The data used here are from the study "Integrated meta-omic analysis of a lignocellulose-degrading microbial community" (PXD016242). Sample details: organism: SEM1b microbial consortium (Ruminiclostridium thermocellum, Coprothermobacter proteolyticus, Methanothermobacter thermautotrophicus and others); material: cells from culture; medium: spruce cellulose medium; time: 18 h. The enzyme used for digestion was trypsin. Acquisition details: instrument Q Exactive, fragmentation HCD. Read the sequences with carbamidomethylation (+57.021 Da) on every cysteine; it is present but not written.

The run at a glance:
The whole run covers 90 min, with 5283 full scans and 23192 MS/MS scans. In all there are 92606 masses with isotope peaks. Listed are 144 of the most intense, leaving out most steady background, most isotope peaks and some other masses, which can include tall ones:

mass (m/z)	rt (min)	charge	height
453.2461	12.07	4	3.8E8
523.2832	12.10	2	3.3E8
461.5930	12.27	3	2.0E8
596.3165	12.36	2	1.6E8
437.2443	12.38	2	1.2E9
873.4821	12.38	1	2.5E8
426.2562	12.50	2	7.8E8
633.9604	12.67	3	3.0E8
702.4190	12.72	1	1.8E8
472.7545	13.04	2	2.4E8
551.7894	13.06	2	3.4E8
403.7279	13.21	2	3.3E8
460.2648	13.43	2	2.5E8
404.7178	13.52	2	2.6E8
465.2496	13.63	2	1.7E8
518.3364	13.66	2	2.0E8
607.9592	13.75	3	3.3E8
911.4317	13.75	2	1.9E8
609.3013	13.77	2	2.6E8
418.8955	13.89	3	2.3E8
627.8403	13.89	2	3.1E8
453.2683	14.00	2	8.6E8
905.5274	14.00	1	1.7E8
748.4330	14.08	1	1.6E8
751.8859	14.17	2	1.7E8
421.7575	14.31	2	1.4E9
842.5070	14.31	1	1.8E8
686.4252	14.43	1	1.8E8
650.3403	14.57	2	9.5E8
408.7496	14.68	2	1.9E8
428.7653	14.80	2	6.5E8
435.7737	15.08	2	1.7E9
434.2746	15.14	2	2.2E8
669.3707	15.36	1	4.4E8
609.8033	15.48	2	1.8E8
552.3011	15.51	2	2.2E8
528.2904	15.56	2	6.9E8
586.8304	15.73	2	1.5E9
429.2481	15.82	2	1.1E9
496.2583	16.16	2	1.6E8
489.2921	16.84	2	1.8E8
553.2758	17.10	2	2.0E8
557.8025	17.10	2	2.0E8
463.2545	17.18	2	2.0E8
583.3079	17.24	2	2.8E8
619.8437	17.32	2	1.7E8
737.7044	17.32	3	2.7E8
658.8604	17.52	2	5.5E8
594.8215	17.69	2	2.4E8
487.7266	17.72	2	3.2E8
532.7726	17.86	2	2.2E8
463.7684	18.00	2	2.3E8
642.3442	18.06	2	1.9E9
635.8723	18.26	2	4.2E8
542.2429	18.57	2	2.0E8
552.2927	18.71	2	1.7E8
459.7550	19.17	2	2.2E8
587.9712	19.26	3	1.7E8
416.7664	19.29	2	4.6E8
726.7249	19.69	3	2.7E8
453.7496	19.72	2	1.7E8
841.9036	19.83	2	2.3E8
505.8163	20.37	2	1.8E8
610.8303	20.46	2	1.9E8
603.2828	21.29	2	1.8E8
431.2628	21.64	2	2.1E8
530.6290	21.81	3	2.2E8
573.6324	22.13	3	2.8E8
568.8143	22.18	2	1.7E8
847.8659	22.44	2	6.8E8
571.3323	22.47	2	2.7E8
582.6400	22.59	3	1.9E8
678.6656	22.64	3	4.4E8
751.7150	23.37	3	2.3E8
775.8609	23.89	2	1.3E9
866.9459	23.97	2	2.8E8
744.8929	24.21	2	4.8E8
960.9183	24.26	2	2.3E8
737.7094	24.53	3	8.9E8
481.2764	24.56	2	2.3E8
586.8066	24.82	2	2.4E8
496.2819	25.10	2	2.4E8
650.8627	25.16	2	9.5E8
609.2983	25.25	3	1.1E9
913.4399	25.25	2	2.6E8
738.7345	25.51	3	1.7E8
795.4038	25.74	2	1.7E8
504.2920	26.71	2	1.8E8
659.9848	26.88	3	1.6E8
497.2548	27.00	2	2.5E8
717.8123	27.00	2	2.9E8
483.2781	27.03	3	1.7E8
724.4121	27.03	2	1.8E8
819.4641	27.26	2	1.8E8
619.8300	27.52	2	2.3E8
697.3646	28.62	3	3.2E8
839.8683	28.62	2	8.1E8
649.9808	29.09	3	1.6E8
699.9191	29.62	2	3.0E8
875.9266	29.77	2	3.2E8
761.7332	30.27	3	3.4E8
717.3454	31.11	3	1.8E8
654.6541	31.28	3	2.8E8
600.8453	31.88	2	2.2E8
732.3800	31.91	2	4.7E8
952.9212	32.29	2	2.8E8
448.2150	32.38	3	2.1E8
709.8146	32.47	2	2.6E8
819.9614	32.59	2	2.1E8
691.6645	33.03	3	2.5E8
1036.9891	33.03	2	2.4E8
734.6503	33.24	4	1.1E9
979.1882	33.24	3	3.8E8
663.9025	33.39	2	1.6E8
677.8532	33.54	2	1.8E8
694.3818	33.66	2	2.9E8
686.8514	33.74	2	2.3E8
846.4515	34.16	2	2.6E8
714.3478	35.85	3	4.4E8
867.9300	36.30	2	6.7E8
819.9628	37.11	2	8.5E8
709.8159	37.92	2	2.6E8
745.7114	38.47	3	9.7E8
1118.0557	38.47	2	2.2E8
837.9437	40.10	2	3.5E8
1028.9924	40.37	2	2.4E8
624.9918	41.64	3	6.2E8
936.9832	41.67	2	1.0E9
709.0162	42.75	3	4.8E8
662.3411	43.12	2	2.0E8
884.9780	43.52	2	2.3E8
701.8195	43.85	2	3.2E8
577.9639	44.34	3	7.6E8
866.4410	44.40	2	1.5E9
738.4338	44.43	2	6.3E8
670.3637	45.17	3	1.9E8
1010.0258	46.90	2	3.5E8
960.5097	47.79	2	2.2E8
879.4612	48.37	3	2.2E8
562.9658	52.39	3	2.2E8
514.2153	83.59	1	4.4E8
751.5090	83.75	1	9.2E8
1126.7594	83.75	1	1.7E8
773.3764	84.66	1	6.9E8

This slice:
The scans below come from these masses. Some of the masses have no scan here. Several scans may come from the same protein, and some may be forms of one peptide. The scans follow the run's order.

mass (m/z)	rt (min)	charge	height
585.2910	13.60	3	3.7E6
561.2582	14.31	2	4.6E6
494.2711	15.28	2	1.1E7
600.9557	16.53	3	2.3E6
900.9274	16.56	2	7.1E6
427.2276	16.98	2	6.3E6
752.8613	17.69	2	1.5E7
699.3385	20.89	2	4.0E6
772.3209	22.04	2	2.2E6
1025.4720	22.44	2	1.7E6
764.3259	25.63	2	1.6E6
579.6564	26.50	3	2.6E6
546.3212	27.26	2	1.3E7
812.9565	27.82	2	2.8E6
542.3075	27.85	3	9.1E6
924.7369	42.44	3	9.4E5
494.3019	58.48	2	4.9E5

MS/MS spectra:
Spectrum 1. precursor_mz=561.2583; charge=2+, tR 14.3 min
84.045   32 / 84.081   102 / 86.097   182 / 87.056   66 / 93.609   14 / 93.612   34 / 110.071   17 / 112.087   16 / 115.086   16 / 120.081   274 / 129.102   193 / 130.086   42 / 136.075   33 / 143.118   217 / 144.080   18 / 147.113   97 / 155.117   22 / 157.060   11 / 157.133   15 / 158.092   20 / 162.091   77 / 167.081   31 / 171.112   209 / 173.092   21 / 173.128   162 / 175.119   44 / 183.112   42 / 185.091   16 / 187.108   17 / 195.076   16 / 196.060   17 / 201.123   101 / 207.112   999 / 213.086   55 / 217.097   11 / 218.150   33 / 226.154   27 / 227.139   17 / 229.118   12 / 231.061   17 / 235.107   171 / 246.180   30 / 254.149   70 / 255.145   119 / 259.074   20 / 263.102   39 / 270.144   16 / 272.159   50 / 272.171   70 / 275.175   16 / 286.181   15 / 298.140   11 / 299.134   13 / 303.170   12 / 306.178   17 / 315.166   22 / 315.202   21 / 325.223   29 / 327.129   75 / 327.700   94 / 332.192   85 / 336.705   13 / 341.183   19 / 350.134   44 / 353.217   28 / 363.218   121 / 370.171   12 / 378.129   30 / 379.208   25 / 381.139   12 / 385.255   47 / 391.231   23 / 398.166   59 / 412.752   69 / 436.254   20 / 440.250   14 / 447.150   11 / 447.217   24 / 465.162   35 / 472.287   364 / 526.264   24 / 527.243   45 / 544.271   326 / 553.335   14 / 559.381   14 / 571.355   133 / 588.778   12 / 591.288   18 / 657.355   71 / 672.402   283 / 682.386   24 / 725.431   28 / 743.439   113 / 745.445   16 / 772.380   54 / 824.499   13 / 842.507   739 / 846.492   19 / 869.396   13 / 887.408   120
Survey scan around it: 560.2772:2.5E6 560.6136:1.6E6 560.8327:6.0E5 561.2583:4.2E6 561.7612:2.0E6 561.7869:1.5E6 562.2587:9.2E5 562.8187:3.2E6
Best candidate: SFDDLPDNAK
Conf.: 0.99
From: Adenylosuccinate synthetase (purA, A3DK09, Acetivibrio thermocellus)
Ion assignments: 84.08 -> immonium K-NH3, 86.10 -> immonium L/I, 87.06 -> immonium N, 120.08 -> immonium F, 129.10 -> y(1)-H2O, 130.09 -> y(1)-NH3, 147.11 -> y(1), 201.12 -> y(2)-NH3, 207.11 -> a(2), 217.10 -> b(2)-H2O, 218.15 -> y(2), 235.11 -> b(2), 315.17 -> y(3)-NH3, 327.13 -> internal PDN, 332.19 -> y(3), 350.13 -> b(3), 378.13 -> internal FDD, 398.17 -> internal PDNA, 447.15 -> b(4)-H2O, 447.22 -> y(4), 465.16 -> b(4), 526.26 -> y(5)-H2O, 527.24 -> y(5)-NH3, 544.27 -> y(5), 657.36 -> y(6), 772.38 -> y(7), 869.40 -> y(8)-H2O, 887.41 -> y(8)

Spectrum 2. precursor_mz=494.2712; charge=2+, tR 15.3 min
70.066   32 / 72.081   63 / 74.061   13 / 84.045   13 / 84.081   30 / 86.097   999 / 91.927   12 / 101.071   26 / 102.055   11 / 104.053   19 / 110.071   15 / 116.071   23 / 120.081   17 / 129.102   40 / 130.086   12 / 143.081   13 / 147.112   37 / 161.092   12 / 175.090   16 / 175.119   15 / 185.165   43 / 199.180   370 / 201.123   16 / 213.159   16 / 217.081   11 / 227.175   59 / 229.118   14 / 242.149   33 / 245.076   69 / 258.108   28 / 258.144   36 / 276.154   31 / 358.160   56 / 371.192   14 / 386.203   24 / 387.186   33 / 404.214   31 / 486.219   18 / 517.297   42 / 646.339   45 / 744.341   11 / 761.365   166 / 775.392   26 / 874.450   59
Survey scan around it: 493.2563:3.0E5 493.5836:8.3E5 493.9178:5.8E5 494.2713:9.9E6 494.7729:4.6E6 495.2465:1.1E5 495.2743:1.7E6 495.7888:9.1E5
Best candidate: LLDELQEK
Conf.: 0.99
From: Adenylosuccinate synthetase (purA, A3DK09, Acetivibrio thermocellus)
Ion assignments: 84.05 -> immonium E-H2O, 84.08 -> immonium K-NH3, 86.10 -> immonium L/I, 101.07 -> immonium Q, 102.06 -> immonium E, 129.10 -> y(1)-H2O, 130.09 -> y(1)-NH3, 147.11 -> y(1), 199.18 -> a(2), 201.12 -> internal LD-CO, 217.08 -> internal DE-CO, 227.18 -> b(2), 229.12 -> internal LD, 242.15 -> internal LQ, 245.08 -> internal DE, 258.11 -> internal QE, 258.14 -> y(2)-H2O, 276.15 -> y(2), 358.16 -> internal LDE, 371.19 -> internal ELQ, 386.20 -> y(3)-H2O, 387.19 -> y(3)-NH3, 404.21 -> y(3), 486.22 -> internal DELQ, 517.30 -> y(4), 646.34 -> y(5), 744.34 -> y(6)-NH3, 761.37 -> y(6), 874.45 -> y(7)

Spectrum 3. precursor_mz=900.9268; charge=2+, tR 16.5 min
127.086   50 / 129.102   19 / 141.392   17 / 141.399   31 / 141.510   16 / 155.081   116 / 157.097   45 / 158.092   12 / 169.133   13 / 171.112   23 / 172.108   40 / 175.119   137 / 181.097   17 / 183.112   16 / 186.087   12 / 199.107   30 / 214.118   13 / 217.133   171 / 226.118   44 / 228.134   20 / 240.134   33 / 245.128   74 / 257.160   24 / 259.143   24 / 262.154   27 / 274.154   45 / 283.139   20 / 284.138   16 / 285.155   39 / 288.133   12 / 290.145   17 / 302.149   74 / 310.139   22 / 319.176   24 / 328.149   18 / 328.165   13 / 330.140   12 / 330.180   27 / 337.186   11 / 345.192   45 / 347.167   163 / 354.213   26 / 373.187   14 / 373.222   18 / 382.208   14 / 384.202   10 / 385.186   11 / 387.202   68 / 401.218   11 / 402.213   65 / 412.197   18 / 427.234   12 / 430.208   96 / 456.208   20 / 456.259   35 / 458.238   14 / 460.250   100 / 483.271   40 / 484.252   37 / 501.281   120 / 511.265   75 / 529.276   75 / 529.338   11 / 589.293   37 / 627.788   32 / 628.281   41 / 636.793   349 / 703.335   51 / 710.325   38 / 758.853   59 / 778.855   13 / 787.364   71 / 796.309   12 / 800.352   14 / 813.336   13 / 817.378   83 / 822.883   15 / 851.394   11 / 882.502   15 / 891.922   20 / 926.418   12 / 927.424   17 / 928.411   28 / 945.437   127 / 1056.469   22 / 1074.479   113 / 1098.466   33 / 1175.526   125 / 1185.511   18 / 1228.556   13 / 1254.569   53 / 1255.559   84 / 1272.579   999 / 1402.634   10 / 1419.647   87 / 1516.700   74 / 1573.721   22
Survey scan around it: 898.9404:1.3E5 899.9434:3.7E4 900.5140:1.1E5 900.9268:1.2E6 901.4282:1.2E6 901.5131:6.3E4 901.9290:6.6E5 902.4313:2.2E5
Best candidate: VGAGPFPTEQNNEIGDR
Conf.: 0.99
From: Adenylosuccinate synthetase (purA, A3DK09, Acetivibrio thermocellus)
Ion assignments: 127.09 -> internal GP-CO, 129.10 -> a(2), 155.08 -> internal GP, 157.10 -> b(2), 158.09 -> y(1)-NH3, 171.11 -> internal IG, 175.12 -> y(1), 181.10 -> internal PT-H2O, 186.09 -> internal GAG, 199.11 -> internal PT, 217.13 -> internal PF-CO, 226.12 -> internal AGP, 228.13 -> b(3), 245.13 -> internal PF, 257.16 -> a(4), 283.14 -> internal GAGP, 285.16 -> b(4), 290.15 -> y(2), 302.15 -> internal GPF, 310.14 -> internal PTE-H2O, 328.15 -> internal PTE, 330.14 -> y(3)-NH3, 347.17 -> y(3), 354.21 -> a(5), 373.19 -> internal AGPF, 382.21 -> b(5), 456.21 -> internal PTEQ, 460.25 -> y(4), 501.28 -> a(6), 511.27 -> b(6)-H2O, 529.28 -> b(6), 589.29 -> y(5), 627.79 -> y(11)-H2O²⁺, 628.28 -> y(11)-NH3²⁺, 636.79 -> y(11)²⁺, 703.34 -> y(6), 710.33 -> y(12)²⁺, 758.85 -> y(13)²⁺, 778.86 -> y(14)-NH3²⁺, 787.36 -> y(14)²⁺, 800.35 -> y(7)-NH3, 817.38 -> y(7), 822.88 -> y(15)²⁺, 851.39 -> y(16)²⁺, 891.92 -> precursor-H2O²⁺, 927.42 -> y(8)-H2O, 928.41 -> y(8)-NH3, 945.44 -> y(8), 1056.47 -> y(9)-H2O, 1074.48 -> y(9), 1175.53 -> y(10), 1254.57 -> y(11)-H2O, 1255.56 -> y(11)-NH3, 1272.58 -> y(11), 1419.65 -> y(12), 1516.70 -> y(13), 1573.72 -> y(14)

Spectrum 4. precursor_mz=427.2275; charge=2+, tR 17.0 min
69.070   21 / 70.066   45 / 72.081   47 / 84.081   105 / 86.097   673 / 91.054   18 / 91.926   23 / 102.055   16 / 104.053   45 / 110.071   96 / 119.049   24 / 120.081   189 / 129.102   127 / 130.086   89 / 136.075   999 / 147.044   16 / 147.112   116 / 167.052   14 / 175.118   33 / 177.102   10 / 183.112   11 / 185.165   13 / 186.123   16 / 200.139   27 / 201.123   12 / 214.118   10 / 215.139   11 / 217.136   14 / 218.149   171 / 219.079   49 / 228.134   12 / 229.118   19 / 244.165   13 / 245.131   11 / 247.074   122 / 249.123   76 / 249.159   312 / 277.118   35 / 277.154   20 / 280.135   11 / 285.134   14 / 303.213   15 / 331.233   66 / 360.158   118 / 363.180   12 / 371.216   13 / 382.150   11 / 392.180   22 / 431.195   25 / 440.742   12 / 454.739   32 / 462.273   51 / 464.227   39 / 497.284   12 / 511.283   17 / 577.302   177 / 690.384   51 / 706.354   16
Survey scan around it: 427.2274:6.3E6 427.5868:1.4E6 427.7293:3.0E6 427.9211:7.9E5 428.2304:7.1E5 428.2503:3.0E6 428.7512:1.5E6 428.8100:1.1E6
Best candidate: YIDMLAK
Conf.: 0.99
From: Adenylosuccinate synthetase (purA, A3DK09, Acetivibrio thermocellus)
Ion assignments: 84.08 -> immonium K-NH3, 86.10 -> immonium L/I, 104.05 -> immonium M, 129.10 -> y(1)-H2O, 130.09 -> y(1)-NH3, 136.08 -> immonium Y, 147.11 -> y(1), 200.14 -> y(2)-H2O, 201.12 -> y(2)-NH3, 217.14 -> internal ML-CO, 218.15 -> y(2), 219.08 -> internal DM-CO, 229.12 -> internal ID, 245.13 -> internal ML, 247.07 -> internal DM, 249.16 -> a(2), 277.15 -> b(2), 331.23 -> y(3), 360.16 -> internal IDM, 392.18 -> b(3), 431.20 -> internal DMLA, 462.27 -> y(4), 577.30 -> y(5), 690.38 -> y(6)

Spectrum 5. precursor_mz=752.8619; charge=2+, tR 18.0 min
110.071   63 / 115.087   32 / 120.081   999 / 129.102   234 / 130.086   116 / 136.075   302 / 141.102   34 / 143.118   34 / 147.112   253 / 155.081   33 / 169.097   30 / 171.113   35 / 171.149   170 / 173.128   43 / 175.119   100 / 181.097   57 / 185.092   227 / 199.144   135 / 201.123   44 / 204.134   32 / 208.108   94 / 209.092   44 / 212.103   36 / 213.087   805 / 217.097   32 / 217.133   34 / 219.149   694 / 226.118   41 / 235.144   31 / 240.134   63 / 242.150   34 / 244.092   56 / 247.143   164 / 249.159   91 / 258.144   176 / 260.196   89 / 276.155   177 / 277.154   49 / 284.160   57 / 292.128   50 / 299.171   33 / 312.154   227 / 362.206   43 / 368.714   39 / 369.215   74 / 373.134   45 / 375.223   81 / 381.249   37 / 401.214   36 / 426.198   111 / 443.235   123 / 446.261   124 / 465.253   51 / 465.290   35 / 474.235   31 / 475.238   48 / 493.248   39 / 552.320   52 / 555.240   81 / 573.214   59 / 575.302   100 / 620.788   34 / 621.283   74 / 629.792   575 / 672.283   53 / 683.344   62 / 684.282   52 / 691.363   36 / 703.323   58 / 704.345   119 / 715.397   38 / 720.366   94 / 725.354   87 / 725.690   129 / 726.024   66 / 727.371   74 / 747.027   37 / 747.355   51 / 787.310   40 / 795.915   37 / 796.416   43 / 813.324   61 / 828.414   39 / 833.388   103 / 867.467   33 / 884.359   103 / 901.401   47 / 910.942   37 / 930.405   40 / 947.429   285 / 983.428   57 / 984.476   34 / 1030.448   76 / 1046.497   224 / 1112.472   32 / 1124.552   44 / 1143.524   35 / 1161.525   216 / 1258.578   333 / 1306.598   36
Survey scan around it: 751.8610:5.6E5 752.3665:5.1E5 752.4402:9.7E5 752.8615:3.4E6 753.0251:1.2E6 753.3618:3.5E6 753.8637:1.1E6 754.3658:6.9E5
Best candidate: VVYLEANENYYK
Conf.: 0.60
From: Extracellular solute-binding protein family 5 (Cst_c07570, L7VMR9, Thermoclostridium stercorarium), if the peptide is right
Ion assignments: 129.10 -> y(1)-H2O, 130.09 -> y(1)-NH3, 136.08 -> immonium Y, 147.11 -> y(1), 171.15 -> a(2), 199.14 -> b(2), 362.21 -> b(3), 703.32 -> y(11)²⁺, 901.40 -> y(7), 1030.45 -> y(8), 1143.52 -> y(9), 1306.60 -> y(10)

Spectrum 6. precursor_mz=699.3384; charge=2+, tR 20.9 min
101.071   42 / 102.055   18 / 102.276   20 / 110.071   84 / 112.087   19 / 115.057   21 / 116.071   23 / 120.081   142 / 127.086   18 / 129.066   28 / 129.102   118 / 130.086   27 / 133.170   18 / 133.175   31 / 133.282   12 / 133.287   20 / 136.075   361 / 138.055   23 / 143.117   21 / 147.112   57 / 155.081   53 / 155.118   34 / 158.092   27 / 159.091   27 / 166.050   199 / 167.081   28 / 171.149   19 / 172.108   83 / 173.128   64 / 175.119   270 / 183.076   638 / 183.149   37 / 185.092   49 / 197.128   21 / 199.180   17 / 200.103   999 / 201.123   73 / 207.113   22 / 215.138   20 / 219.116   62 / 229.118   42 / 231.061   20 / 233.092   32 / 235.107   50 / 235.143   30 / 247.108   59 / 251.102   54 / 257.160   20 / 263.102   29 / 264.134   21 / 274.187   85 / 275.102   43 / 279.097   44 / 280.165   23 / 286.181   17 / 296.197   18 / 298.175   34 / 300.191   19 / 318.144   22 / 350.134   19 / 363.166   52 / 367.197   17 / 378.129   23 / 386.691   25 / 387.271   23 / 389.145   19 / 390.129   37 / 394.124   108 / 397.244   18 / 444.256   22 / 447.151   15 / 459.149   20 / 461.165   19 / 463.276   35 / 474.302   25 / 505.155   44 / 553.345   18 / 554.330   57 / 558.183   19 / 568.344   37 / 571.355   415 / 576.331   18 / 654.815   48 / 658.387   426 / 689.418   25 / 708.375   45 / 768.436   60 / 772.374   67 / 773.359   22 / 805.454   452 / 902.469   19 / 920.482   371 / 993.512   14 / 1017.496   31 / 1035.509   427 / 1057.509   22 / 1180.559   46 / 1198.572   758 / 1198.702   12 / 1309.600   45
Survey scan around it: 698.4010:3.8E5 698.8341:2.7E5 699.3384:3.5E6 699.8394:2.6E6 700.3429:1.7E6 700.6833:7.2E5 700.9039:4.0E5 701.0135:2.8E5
Best candidate: AQYDDFSPSIVR
Conf.: 0.99
From: NADP-reducing hydrogenase subunit HndC (hndD, F4LQL4, Tepidanaerobacter acetatoxydans)
Ion assignments: 101.07 -> immonium Q, 112.09 -> immonium R-NH3, 120.08 -> immonium F, 136.08 -> immonium Y, 158.09 -> y(1)-NH3, 167.08 -> internal SP-H2O, 172.11 -> a(2), 173.13 -> internal SI-CO, 175.12 -> y(1), 183.08 -> b(2)-NH3, 185.09 -> internal SP, 200.10 -> b(2), 201.12 -> internal SI, 207.11 -> internal FS-CO, 231.06 -> internal DD, 235.11 -> internal FS, 251.10 -> internal YD-CO, 257.16 -> y(2)-NH3, 263.10 -> internal DF, 274.19 -> y(2), 279.10 -> internal YD, 280.17 -> internal PSI-H2O, 298.18 -> internal PSI, 300.19 -> internal SIV, 350.13 -> internal DFS, 363.17 -> b(3), 378.13 -> internal DDF, 387.27 -> y(3), 394.12 -> internal YDD, 397.24 -> internal PSIV, 461.17 -> b(4)-NH3, 474.30 -> y(4), 553.35 -> y(5)-H2O, 554.33 -> y(5)-NH3, 571.36 -> y(5), 654.82 -> y(11)-H2O²⁺, 658.39 -> y(6), 805.45 -> y(7), 902.47 -> y(8)-H2O, 920.48 -> y(8), 1017.50 -> y(9)-H2O, 1035.51 -> y(9), 1180.56 -> y(10)-H2O, 1198.57 -> y(10), 1309.60 -> y(11)-NH3

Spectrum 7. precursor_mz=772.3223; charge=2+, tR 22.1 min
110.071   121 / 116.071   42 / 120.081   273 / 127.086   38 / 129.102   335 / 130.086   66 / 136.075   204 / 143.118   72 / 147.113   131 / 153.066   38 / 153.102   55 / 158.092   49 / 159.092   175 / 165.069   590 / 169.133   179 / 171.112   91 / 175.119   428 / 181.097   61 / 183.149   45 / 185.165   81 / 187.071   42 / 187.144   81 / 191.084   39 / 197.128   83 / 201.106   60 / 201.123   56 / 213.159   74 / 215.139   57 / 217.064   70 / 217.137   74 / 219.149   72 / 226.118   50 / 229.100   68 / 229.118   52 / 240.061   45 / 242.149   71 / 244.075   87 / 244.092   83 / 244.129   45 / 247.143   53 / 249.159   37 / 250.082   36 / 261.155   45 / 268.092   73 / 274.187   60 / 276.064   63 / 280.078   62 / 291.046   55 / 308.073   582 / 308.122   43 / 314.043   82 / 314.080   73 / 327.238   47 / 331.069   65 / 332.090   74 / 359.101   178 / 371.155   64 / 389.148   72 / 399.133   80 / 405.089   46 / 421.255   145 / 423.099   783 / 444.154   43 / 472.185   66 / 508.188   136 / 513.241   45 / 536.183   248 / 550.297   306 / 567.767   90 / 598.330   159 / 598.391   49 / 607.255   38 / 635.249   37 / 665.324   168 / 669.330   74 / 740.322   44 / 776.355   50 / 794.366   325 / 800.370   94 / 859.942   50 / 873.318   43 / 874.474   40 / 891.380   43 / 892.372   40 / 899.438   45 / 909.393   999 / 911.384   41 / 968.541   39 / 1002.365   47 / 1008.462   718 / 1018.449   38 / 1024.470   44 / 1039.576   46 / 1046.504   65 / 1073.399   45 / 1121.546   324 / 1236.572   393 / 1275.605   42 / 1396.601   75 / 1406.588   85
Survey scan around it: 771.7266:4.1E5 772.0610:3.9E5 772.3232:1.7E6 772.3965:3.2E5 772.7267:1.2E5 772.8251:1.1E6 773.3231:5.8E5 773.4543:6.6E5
Best candidate: M[Oxidation]CDLVDEDEFVR
Conf.: 0.99
From: Adenylosuccinate synthetase (purA, A3DK09, Acetivibrio thermocellus)
Ion assignments: 120.08 -> immonium F, 158.09 -> y(1)-NH3, 175.12 -> y(1), 185.17 -> internal LV-CO, 201.12 -> internal DL-CO, 213.16 -> internal LV, 219.15 -> internal FV-CO, 229.12 -> internal DL, 244.08 -> b(2)-CH4SO, 247.14 -> internal FV, 274.19 -> y(2), 276.06 -> internal CD, 280.08 -> a(2), 308.07 -> b(2), 359.10 -> b(3)-CH4SO, 389.15 -> internal CDL, 405.09 -> b(3)-H2O, 421.26 -> y(3), 423.10 -> b(3), 472.19 -> b(4)-CH4SO, 508.19 -> a(4), 536.18 -> b(4), 550.30 -> y(4), 607.26 -> a(5), 635.25 -> b(5), 665.32 -> y(5), 740.32 -> precursor-CH4SO²⁺, 776.36 -> y(6)-H2O, 794.37 -> y(6), 891.38 -> y(7)-H2O, 892.37 -> y(7)-NH3, 909.39 -> y(7), 1008.46 -> y(8), 1121.55 -> y(9), 1236.57 -> y(10), 1396.60 -> y(11)
Looks chimeric with: KVVISAPSADAPMFVMGVNHDK (3+, m/z 771.73): 147.11 -> y(1), 327.24 -> b(3), 513.24 -> y(4), 598.39 -> b(6), 669.33 -> y(6), 800.37 -> y(7), 899.44 -> y(8), 968.54 -> b(10), 1039.58 -> b(11), 1046.50 -> y(9)

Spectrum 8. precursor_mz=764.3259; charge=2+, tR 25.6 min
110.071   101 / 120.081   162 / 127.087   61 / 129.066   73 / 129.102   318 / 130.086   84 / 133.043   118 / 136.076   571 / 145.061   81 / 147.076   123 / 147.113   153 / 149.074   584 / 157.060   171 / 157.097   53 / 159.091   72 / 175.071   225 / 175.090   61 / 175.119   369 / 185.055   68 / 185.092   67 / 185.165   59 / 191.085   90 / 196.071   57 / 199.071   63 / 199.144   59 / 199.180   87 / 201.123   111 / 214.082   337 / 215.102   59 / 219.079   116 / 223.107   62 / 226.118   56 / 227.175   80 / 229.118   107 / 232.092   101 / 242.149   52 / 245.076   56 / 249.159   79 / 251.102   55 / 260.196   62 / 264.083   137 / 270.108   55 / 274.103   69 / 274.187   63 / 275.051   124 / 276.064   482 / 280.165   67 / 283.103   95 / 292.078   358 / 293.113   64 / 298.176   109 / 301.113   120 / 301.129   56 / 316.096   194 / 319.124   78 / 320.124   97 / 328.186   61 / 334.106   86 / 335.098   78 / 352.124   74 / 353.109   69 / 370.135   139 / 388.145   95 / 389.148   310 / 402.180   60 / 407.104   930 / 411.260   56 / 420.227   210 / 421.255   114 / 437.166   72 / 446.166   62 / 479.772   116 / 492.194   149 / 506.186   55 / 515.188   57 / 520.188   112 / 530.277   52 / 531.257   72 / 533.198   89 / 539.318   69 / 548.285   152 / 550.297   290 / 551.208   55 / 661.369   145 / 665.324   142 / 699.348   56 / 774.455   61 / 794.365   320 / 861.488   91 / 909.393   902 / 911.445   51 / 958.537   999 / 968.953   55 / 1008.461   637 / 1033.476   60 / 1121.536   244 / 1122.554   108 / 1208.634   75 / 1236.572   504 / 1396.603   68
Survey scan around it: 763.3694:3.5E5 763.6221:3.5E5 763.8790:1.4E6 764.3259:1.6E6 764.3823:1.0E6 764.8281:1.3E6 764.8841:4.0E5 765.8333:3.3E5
Against scan 7, this peptide measures about 15.99 Da lighter. Recurring here: scan 7's y(4), y(5), y(6), y(7), y(8), y(9), y(10) and y(11). Moved by the same mass: scan 7's b(2) to 292.08, b(3) to 407.10, b(4) to 520.19.
Best candidate: MCDLVDEDEFVR
Conf.: 0.99
From: Adenylosuccinate synthetase (purA, A3DK09, Acetivibrio thermocellus)
Ion assignments: 120.08 -> immonium F, 133.04 -> immonium C(cam), 175.12 -> y(1), 264.08 -> a(2), 274.19 -> y(2), 292.08 -> b(2), 328.19 -> internal DLV, 389.15 -> internal CDL, 407.10 -> b(3), 421.26 -> y(3), 492.19 -> a(4), 520.19 -> b(4), 550.30 -> y(4), 665.32 -> y(5), 794.37 -> y(6), 909.39 -> y(7), 1008.46 -> y(8), 1121.54 -> y(9), 1236.57 -> y(10), 1396.60 -> y(11)
Looks chimeric with: SSGSSYPSLLQCLK (2+, m/z 763.88): 147.11 -> y(1), 175.07 -> b(2), 232.09 -> b(3), 260.20 -> y(2), 319.12 -> b(4), 420.23 -> y(3), 548.29 -> y(4), 661.37 -> y(5), 774.46 -> y(6), 861.49 -> y(7), 958.54 -> y(8), 1208.63 -> y(10)

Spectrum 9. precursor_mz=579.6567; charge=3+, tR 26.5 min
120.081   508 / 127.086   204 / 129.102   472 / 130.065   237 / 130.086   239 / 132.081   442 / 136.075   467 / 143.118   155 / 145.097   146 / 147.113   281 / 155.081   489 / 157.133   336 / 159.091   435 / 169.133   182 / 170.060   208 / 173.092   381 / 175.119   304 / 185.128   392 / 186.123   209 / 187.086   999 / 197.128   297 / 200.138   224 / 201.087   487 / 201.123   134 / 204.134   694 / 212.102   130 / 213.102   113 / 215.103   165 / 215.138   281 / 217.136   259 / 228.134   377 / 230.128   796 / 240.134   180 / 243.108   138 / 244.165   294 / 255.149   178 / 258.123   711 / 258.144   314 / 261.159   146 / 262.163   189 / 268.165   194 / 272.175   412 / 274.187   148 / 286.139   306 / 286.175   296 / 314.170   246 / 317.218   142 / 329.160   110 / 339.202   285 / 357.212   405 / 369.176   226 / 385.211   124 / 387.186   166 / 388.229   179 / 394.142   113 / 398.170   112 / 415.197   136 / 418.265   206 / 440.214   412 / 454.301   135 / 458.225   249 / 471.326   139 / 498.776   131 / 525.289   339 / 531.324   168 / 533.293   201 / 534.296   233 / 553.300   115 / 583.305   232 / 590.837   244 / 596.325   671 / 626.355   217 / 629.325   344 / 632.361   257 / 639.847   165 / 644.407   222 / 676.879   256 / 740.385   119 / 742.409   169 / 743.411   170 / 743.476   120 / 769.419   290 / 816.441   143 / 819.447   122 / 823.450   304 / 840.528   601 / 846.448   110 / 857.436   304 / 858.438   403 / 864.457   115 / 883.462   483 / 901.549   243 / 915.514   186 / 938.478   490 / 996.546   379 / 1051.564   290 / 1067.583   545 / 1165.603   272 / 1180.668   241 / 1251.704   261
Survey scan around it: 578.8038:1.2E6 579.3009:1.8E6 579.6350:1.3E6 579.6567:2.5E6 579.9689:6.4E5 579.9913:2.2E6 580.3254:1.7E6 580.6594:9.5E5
Best candidate: VN[Deamidated]GLTALAINHVDTIGK
Conf.: 0.99
From: Adenylosuccinate synthetase (purA, A3DK09, Acetivibrio thermocellus)
Ion assignments: 129.10 -> y(1)-H2O, 130.09 -> y(1)-NH3, 147.11 -> y(1), 186.12 -> y(2)-H2O, 201.12 -> y(4)-NH3²⁺, 204.13 -> y(2), 215.10 -> b(2), 258.14 -> y(5)-H2O²⁺, 268.17 -> internal LTA-H2O, 286.14 -> internal N[Deamidated]GL, 286.18 -> internal LTA, 317.22 -> y(3), 357.21 -> a(4), 385.21 -> b(4), 387.19 -> internal N[Deamidated]GLT, 418.27 -> y(4), 498.78 -> y(9)²⁺, 525.29 -> y(10)-H2O²⁺, 533.29 -> y(5), 534.30 -> y(10)²⁺, 553.30 -> b(11)²⁺, 590.84 -> y(11)²⁺, 626.36 -> y(12)²⁺, 632.36 -> y(6), 676.88 -> y(13)²⁺, 769.42 -> y(7), 819.45 -> y(16)²⁺, 883.46 -> y(8), 996.55 -> y(9), 1067.58 -> y(10), 1180.67 -> y(11), 1251.70 -> y(12)

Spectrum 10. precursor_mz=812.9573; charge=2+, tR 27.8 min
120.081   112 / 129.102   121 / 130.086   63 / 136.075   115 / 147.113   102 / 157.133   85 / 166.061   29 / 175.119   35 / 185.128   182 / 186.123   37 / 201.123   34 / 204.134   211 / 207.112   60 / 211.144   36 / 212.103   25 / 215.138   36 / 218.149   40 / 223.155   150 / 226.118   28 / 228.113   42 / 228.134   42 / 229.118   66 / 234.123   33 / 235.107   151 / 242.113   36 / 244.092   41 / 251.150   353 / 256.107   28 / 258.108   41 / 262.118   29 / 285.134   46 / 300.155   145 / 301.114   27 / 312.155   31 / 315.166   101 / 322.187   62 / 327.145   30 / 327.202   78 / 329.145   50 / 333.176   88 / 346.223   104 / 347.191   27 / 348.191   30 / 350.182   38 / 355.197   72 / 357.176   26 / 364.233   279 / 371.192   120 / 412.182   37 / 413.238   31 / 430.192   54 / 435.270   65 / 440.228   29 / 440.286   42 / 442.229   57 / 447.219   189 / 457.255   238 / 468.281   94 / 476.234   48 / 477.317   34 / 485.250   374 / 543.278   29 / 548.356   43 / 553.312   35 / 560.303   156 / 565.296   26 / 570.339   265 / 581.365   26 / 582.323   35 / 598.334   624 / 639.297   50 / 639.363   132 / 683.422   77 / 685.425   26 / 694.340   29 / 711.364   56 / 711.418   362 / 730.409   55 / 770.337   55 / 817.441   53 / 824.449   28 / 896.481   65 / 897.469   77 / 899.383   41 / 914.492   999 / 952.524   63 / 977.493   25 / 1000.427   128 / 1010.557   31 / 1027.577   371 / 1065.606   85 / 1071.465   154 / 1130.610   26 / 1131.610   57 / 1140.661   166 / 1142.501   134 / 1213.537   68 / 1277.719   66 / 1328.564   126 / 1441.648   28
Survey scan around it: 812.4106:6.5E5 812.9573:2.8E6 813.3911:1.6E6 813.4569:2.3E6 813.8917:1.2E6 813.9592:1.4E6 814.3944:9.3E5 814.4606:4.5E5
Best candidate: YALHLIPSGILNEGK
Conf.: 0.99
From: Adenylosuccinate synthetase (purA, A3DK09, Acetivibrio thermocellus)
Ion assignments: 129.10 -> y(1)-H2O, 130.09 -> y(1)-NH3, 136.08 -> immonium Y, 147.11 -> y(1), 186.12 -> y(2)-H2O, 204.13 -> y(2), 207.11 -> a(2), 211.14 -> internal IP, 223.16 -> internal LH-CO, 228.13 -> internal LN, 235.11 -> b(2), 242.11 -> internal PSG, 244.09 -> internal NE, 251.15 -> internal LH, 301.11 -> internal NEG, 315.17 -> y(3)-H2O, 322.19 -> internal ALH, 333.18 -> y(3), 348.19 -> b(3), 355.20 -> internal IPSG, 357.18 -> internal LNE, 364.23 -> internal LHL, 430.19 -> y(4)-NH3, 435.27 -> internal ALHL, 447.22 -> y(4), 457.26 -> a(4), 468.28 -> internal PSGIL, 477.32 -> internal LHLI, 485.25 -> b(4), 543.28 -> y(5)-NH3, 560.30 -> y(5), 570.34 -> a(5), 582.32 -> internal PSGILN, 598.33 -> b(5), 639.36 -> y(12)²⁺, 683.42 -> a(6), 711.42 -> b(6), 730.41 -> y(7), 817.44 -> y(8), 896.48 -> y(9)-H2O, 897.47 -> y(9)-NH3, 914.49 -> y(9), 952.52 -> b(9), 1010.56 -> y(10)-NH3, 1027.58 -> y(10), 1065.61 -> b(10), 1140.66 -> y(11), 1277.72 -> y(12)
Looks chimeric with: LAIDAAATEMYEEAK (2+, m/z 813.39): 185.13 -> b(2), 218.15 -> y(2), 347.19 -> y(3), 413.24 -> b(4), 476.23 -> y(4), 639.30 -> y(5), 770.34 -> y(6), 899.38 -> y(7), 1000.43 -> y(8), 1071.47 -> y(9), 1142.50 -> y(10), 1213.54 -> y(11), 1328.56 -> y(12), 1441.65 -> y(13)

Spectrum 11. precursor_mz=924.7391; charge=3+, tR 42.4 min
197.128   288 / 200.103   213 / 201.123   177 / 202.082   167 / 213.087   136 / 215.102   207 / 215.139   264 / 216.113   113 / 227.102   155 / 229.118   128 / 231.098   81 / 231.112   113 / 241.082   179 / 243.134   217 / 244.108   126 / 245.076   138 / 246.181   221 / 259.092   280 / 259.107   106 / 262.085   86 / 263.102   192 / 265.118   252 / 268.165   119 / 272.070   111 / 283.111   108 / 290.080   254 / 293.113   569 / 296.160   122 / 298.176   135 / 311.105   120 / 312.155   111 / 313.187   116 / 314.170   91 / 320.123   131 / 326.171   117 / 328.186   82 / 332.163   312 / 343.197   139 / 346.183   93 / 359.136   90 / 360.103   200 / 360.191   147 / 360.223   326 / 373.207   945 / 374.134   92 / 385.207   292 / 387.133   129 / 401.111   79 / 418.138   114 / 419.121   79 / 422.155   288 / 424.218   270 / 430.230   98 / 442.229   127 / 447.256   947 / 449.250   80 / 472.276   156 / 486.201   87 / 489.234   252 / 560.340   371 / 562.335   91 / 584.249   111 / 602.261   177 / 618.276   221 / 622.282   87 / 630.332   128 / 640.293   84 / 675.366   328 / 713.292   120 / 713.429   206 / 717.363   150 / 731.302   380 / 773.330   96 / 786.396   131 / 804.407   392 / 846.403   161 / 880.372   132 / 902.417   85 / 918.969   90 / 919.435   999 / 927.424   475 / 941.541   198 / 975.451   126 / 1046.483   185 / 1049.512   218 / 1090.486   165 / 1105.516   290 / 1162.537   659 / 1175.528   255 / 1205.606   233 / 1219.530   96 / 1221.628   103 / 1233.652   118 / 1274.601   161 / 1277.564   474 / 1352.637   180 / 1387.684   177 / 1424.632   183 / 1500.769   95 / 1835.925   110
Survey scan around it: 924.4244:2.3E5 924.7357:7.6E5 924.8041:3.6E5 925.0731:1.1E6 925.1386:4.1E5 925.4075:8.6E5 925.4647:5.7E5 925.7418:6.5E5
Best candidate: ELAQCEPVYEEFDGWDEDISNVK
Conf.: 0.99
From: Adenylosuccinate synthetase (purA, A3DK09, Acetivibrio thermocellus)
Ion assignments: 197.13 -> internal PV, 200.10 -> internal AQ, 201.12 -> internal IS, 202.08 -> internal SN, 215.14 -> a(2), 216.11 -> internal GW-CO, 227.10 -> internal EP, 229.12 -> internal DI, 231.10 -> internal EE-CO, 241.08 -> internal EE-H2O, 243.13 -> b(2), 244.11 -> internal GW, 245.08 -> internal DE, 246.18 -> y(2), 259.09 -> internal EE, 262.09 -> internal CE-CO, 263.10 -> internal FD, 265.12 -> internal YE-CO, 272.07 -> internal CE-H2O, 290.08 -> internal CE, 293.11 -> internal YE, 296.16 -> b(3)-H2O, 313.19 -> internal LAQ, 314.17 -> b(3), 320.12 -> internal FDG, 326.17 -> internal EPV, 343.20 -> y(3)-NH3, 359.14 -> internal DGW, 360.10 -> internal DED, 360.19 -> internal PVY, 360.22 -> y(3), 387.13 -> internal CEP, 418.14 -> internal QCE, 422.16 -> internal YEE, 424.22 -> b(4)-H2O, 430.23 -> y(4)-NH3, 442.23 -> b(4), 447.26 -> y(4), 486.20 -> internal CEPV, 489.23 -> internal EPVY, 560.34 -> y(5), 584.25 -> b(5)-H2O, 602.26 -> b(5), 618.28 -> internal PVYEE, 675.37 -> y(6), 713.29 -> b(6)-H2O, 731.30 -> b(6), 786.40 -> y(7)-H2O, 804.41 -> y(7), 902.42 -> y(8)-NH3, 919.44 -> y(8), 927.42 -> b(8), 1090.49 -> b(9), 1105.52 -> y(9), 1162.54 -> y(10), 1219.53 -> b(10), 1277.56 -> y(11), 1424.63 -> y(12)

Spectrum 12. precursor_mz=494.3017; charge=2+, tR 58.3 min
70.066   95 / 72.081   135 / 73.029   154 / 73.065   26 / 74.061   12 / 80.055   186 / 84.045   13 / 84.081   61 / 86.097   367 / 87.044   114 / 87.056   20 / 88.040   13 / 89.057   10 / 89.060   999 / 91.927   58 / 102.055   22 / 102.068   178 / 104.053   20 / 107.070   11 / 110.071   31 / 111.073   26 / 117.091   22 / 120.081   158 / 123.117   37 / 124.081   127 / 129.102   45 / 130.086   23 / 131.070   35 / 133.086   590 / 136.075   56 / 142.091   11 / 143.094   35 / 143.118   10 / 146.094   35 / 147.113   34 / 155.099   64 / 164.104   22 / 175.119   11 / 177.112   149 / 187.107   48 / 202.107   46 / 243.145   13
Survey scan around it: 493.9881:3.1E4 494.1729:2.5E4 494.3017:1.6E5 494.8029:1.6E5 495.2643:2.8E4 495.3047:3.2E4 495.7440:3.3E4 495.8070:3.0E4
Best candidate: unassigned

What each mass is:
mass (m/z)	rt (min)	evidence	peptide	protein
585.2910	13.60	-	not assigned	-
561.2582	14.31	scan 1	SFDDLPDNAK	purA
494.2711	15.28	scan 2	LLDELQEK	purA
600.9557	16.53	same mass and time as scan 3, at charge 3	VGAGPFPTEQNNEIGDR	purA
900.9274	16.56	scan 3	VGAGPFPTEQNNEIGDR	purA
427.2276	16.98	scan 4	YIDMLAK	purA
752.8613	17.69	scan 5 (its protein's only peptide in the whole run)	VVYLEANENYYK (uncertain)	Extracellular solute-binding protein family 5 (L7VMR9), if the peptide is right (rests on one peptide)
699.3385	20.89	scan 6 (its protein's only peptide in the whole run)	AQYDDFSPSIVR	hndD (rests on one peptide)
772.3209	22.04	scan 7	M[Oxidation]CDLVDEDEFVR	purA
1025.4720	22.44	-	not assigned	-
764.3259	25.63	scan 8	MCDLVDEDEFVR	purA
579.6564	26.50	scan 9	VN[Deamidated]GLTALAINHVDTIGK	purA
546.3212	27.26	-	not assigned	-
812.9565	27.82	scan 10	YALHLIPSGILNEGK	purA
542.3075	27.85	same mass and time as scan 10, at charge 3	YALHLIPSGILNEGK	purA
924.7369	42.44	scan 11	ELAQCEPVYEEFDGWDEDISNVK	purA
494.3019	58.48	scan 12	not assigned	-

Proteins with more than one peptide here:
- Scans 1, 2, 3, 4, 7, 8, 9, 10 and 11: 8 peptides of Adenylosuccinate synthetase (purA, A3DK09, Acetivibrio thermocellus). These scans cover residues 19-25, 50-64, 111-118, 147-158, 272-288, 320-336 and 362-394 of its 424 residues.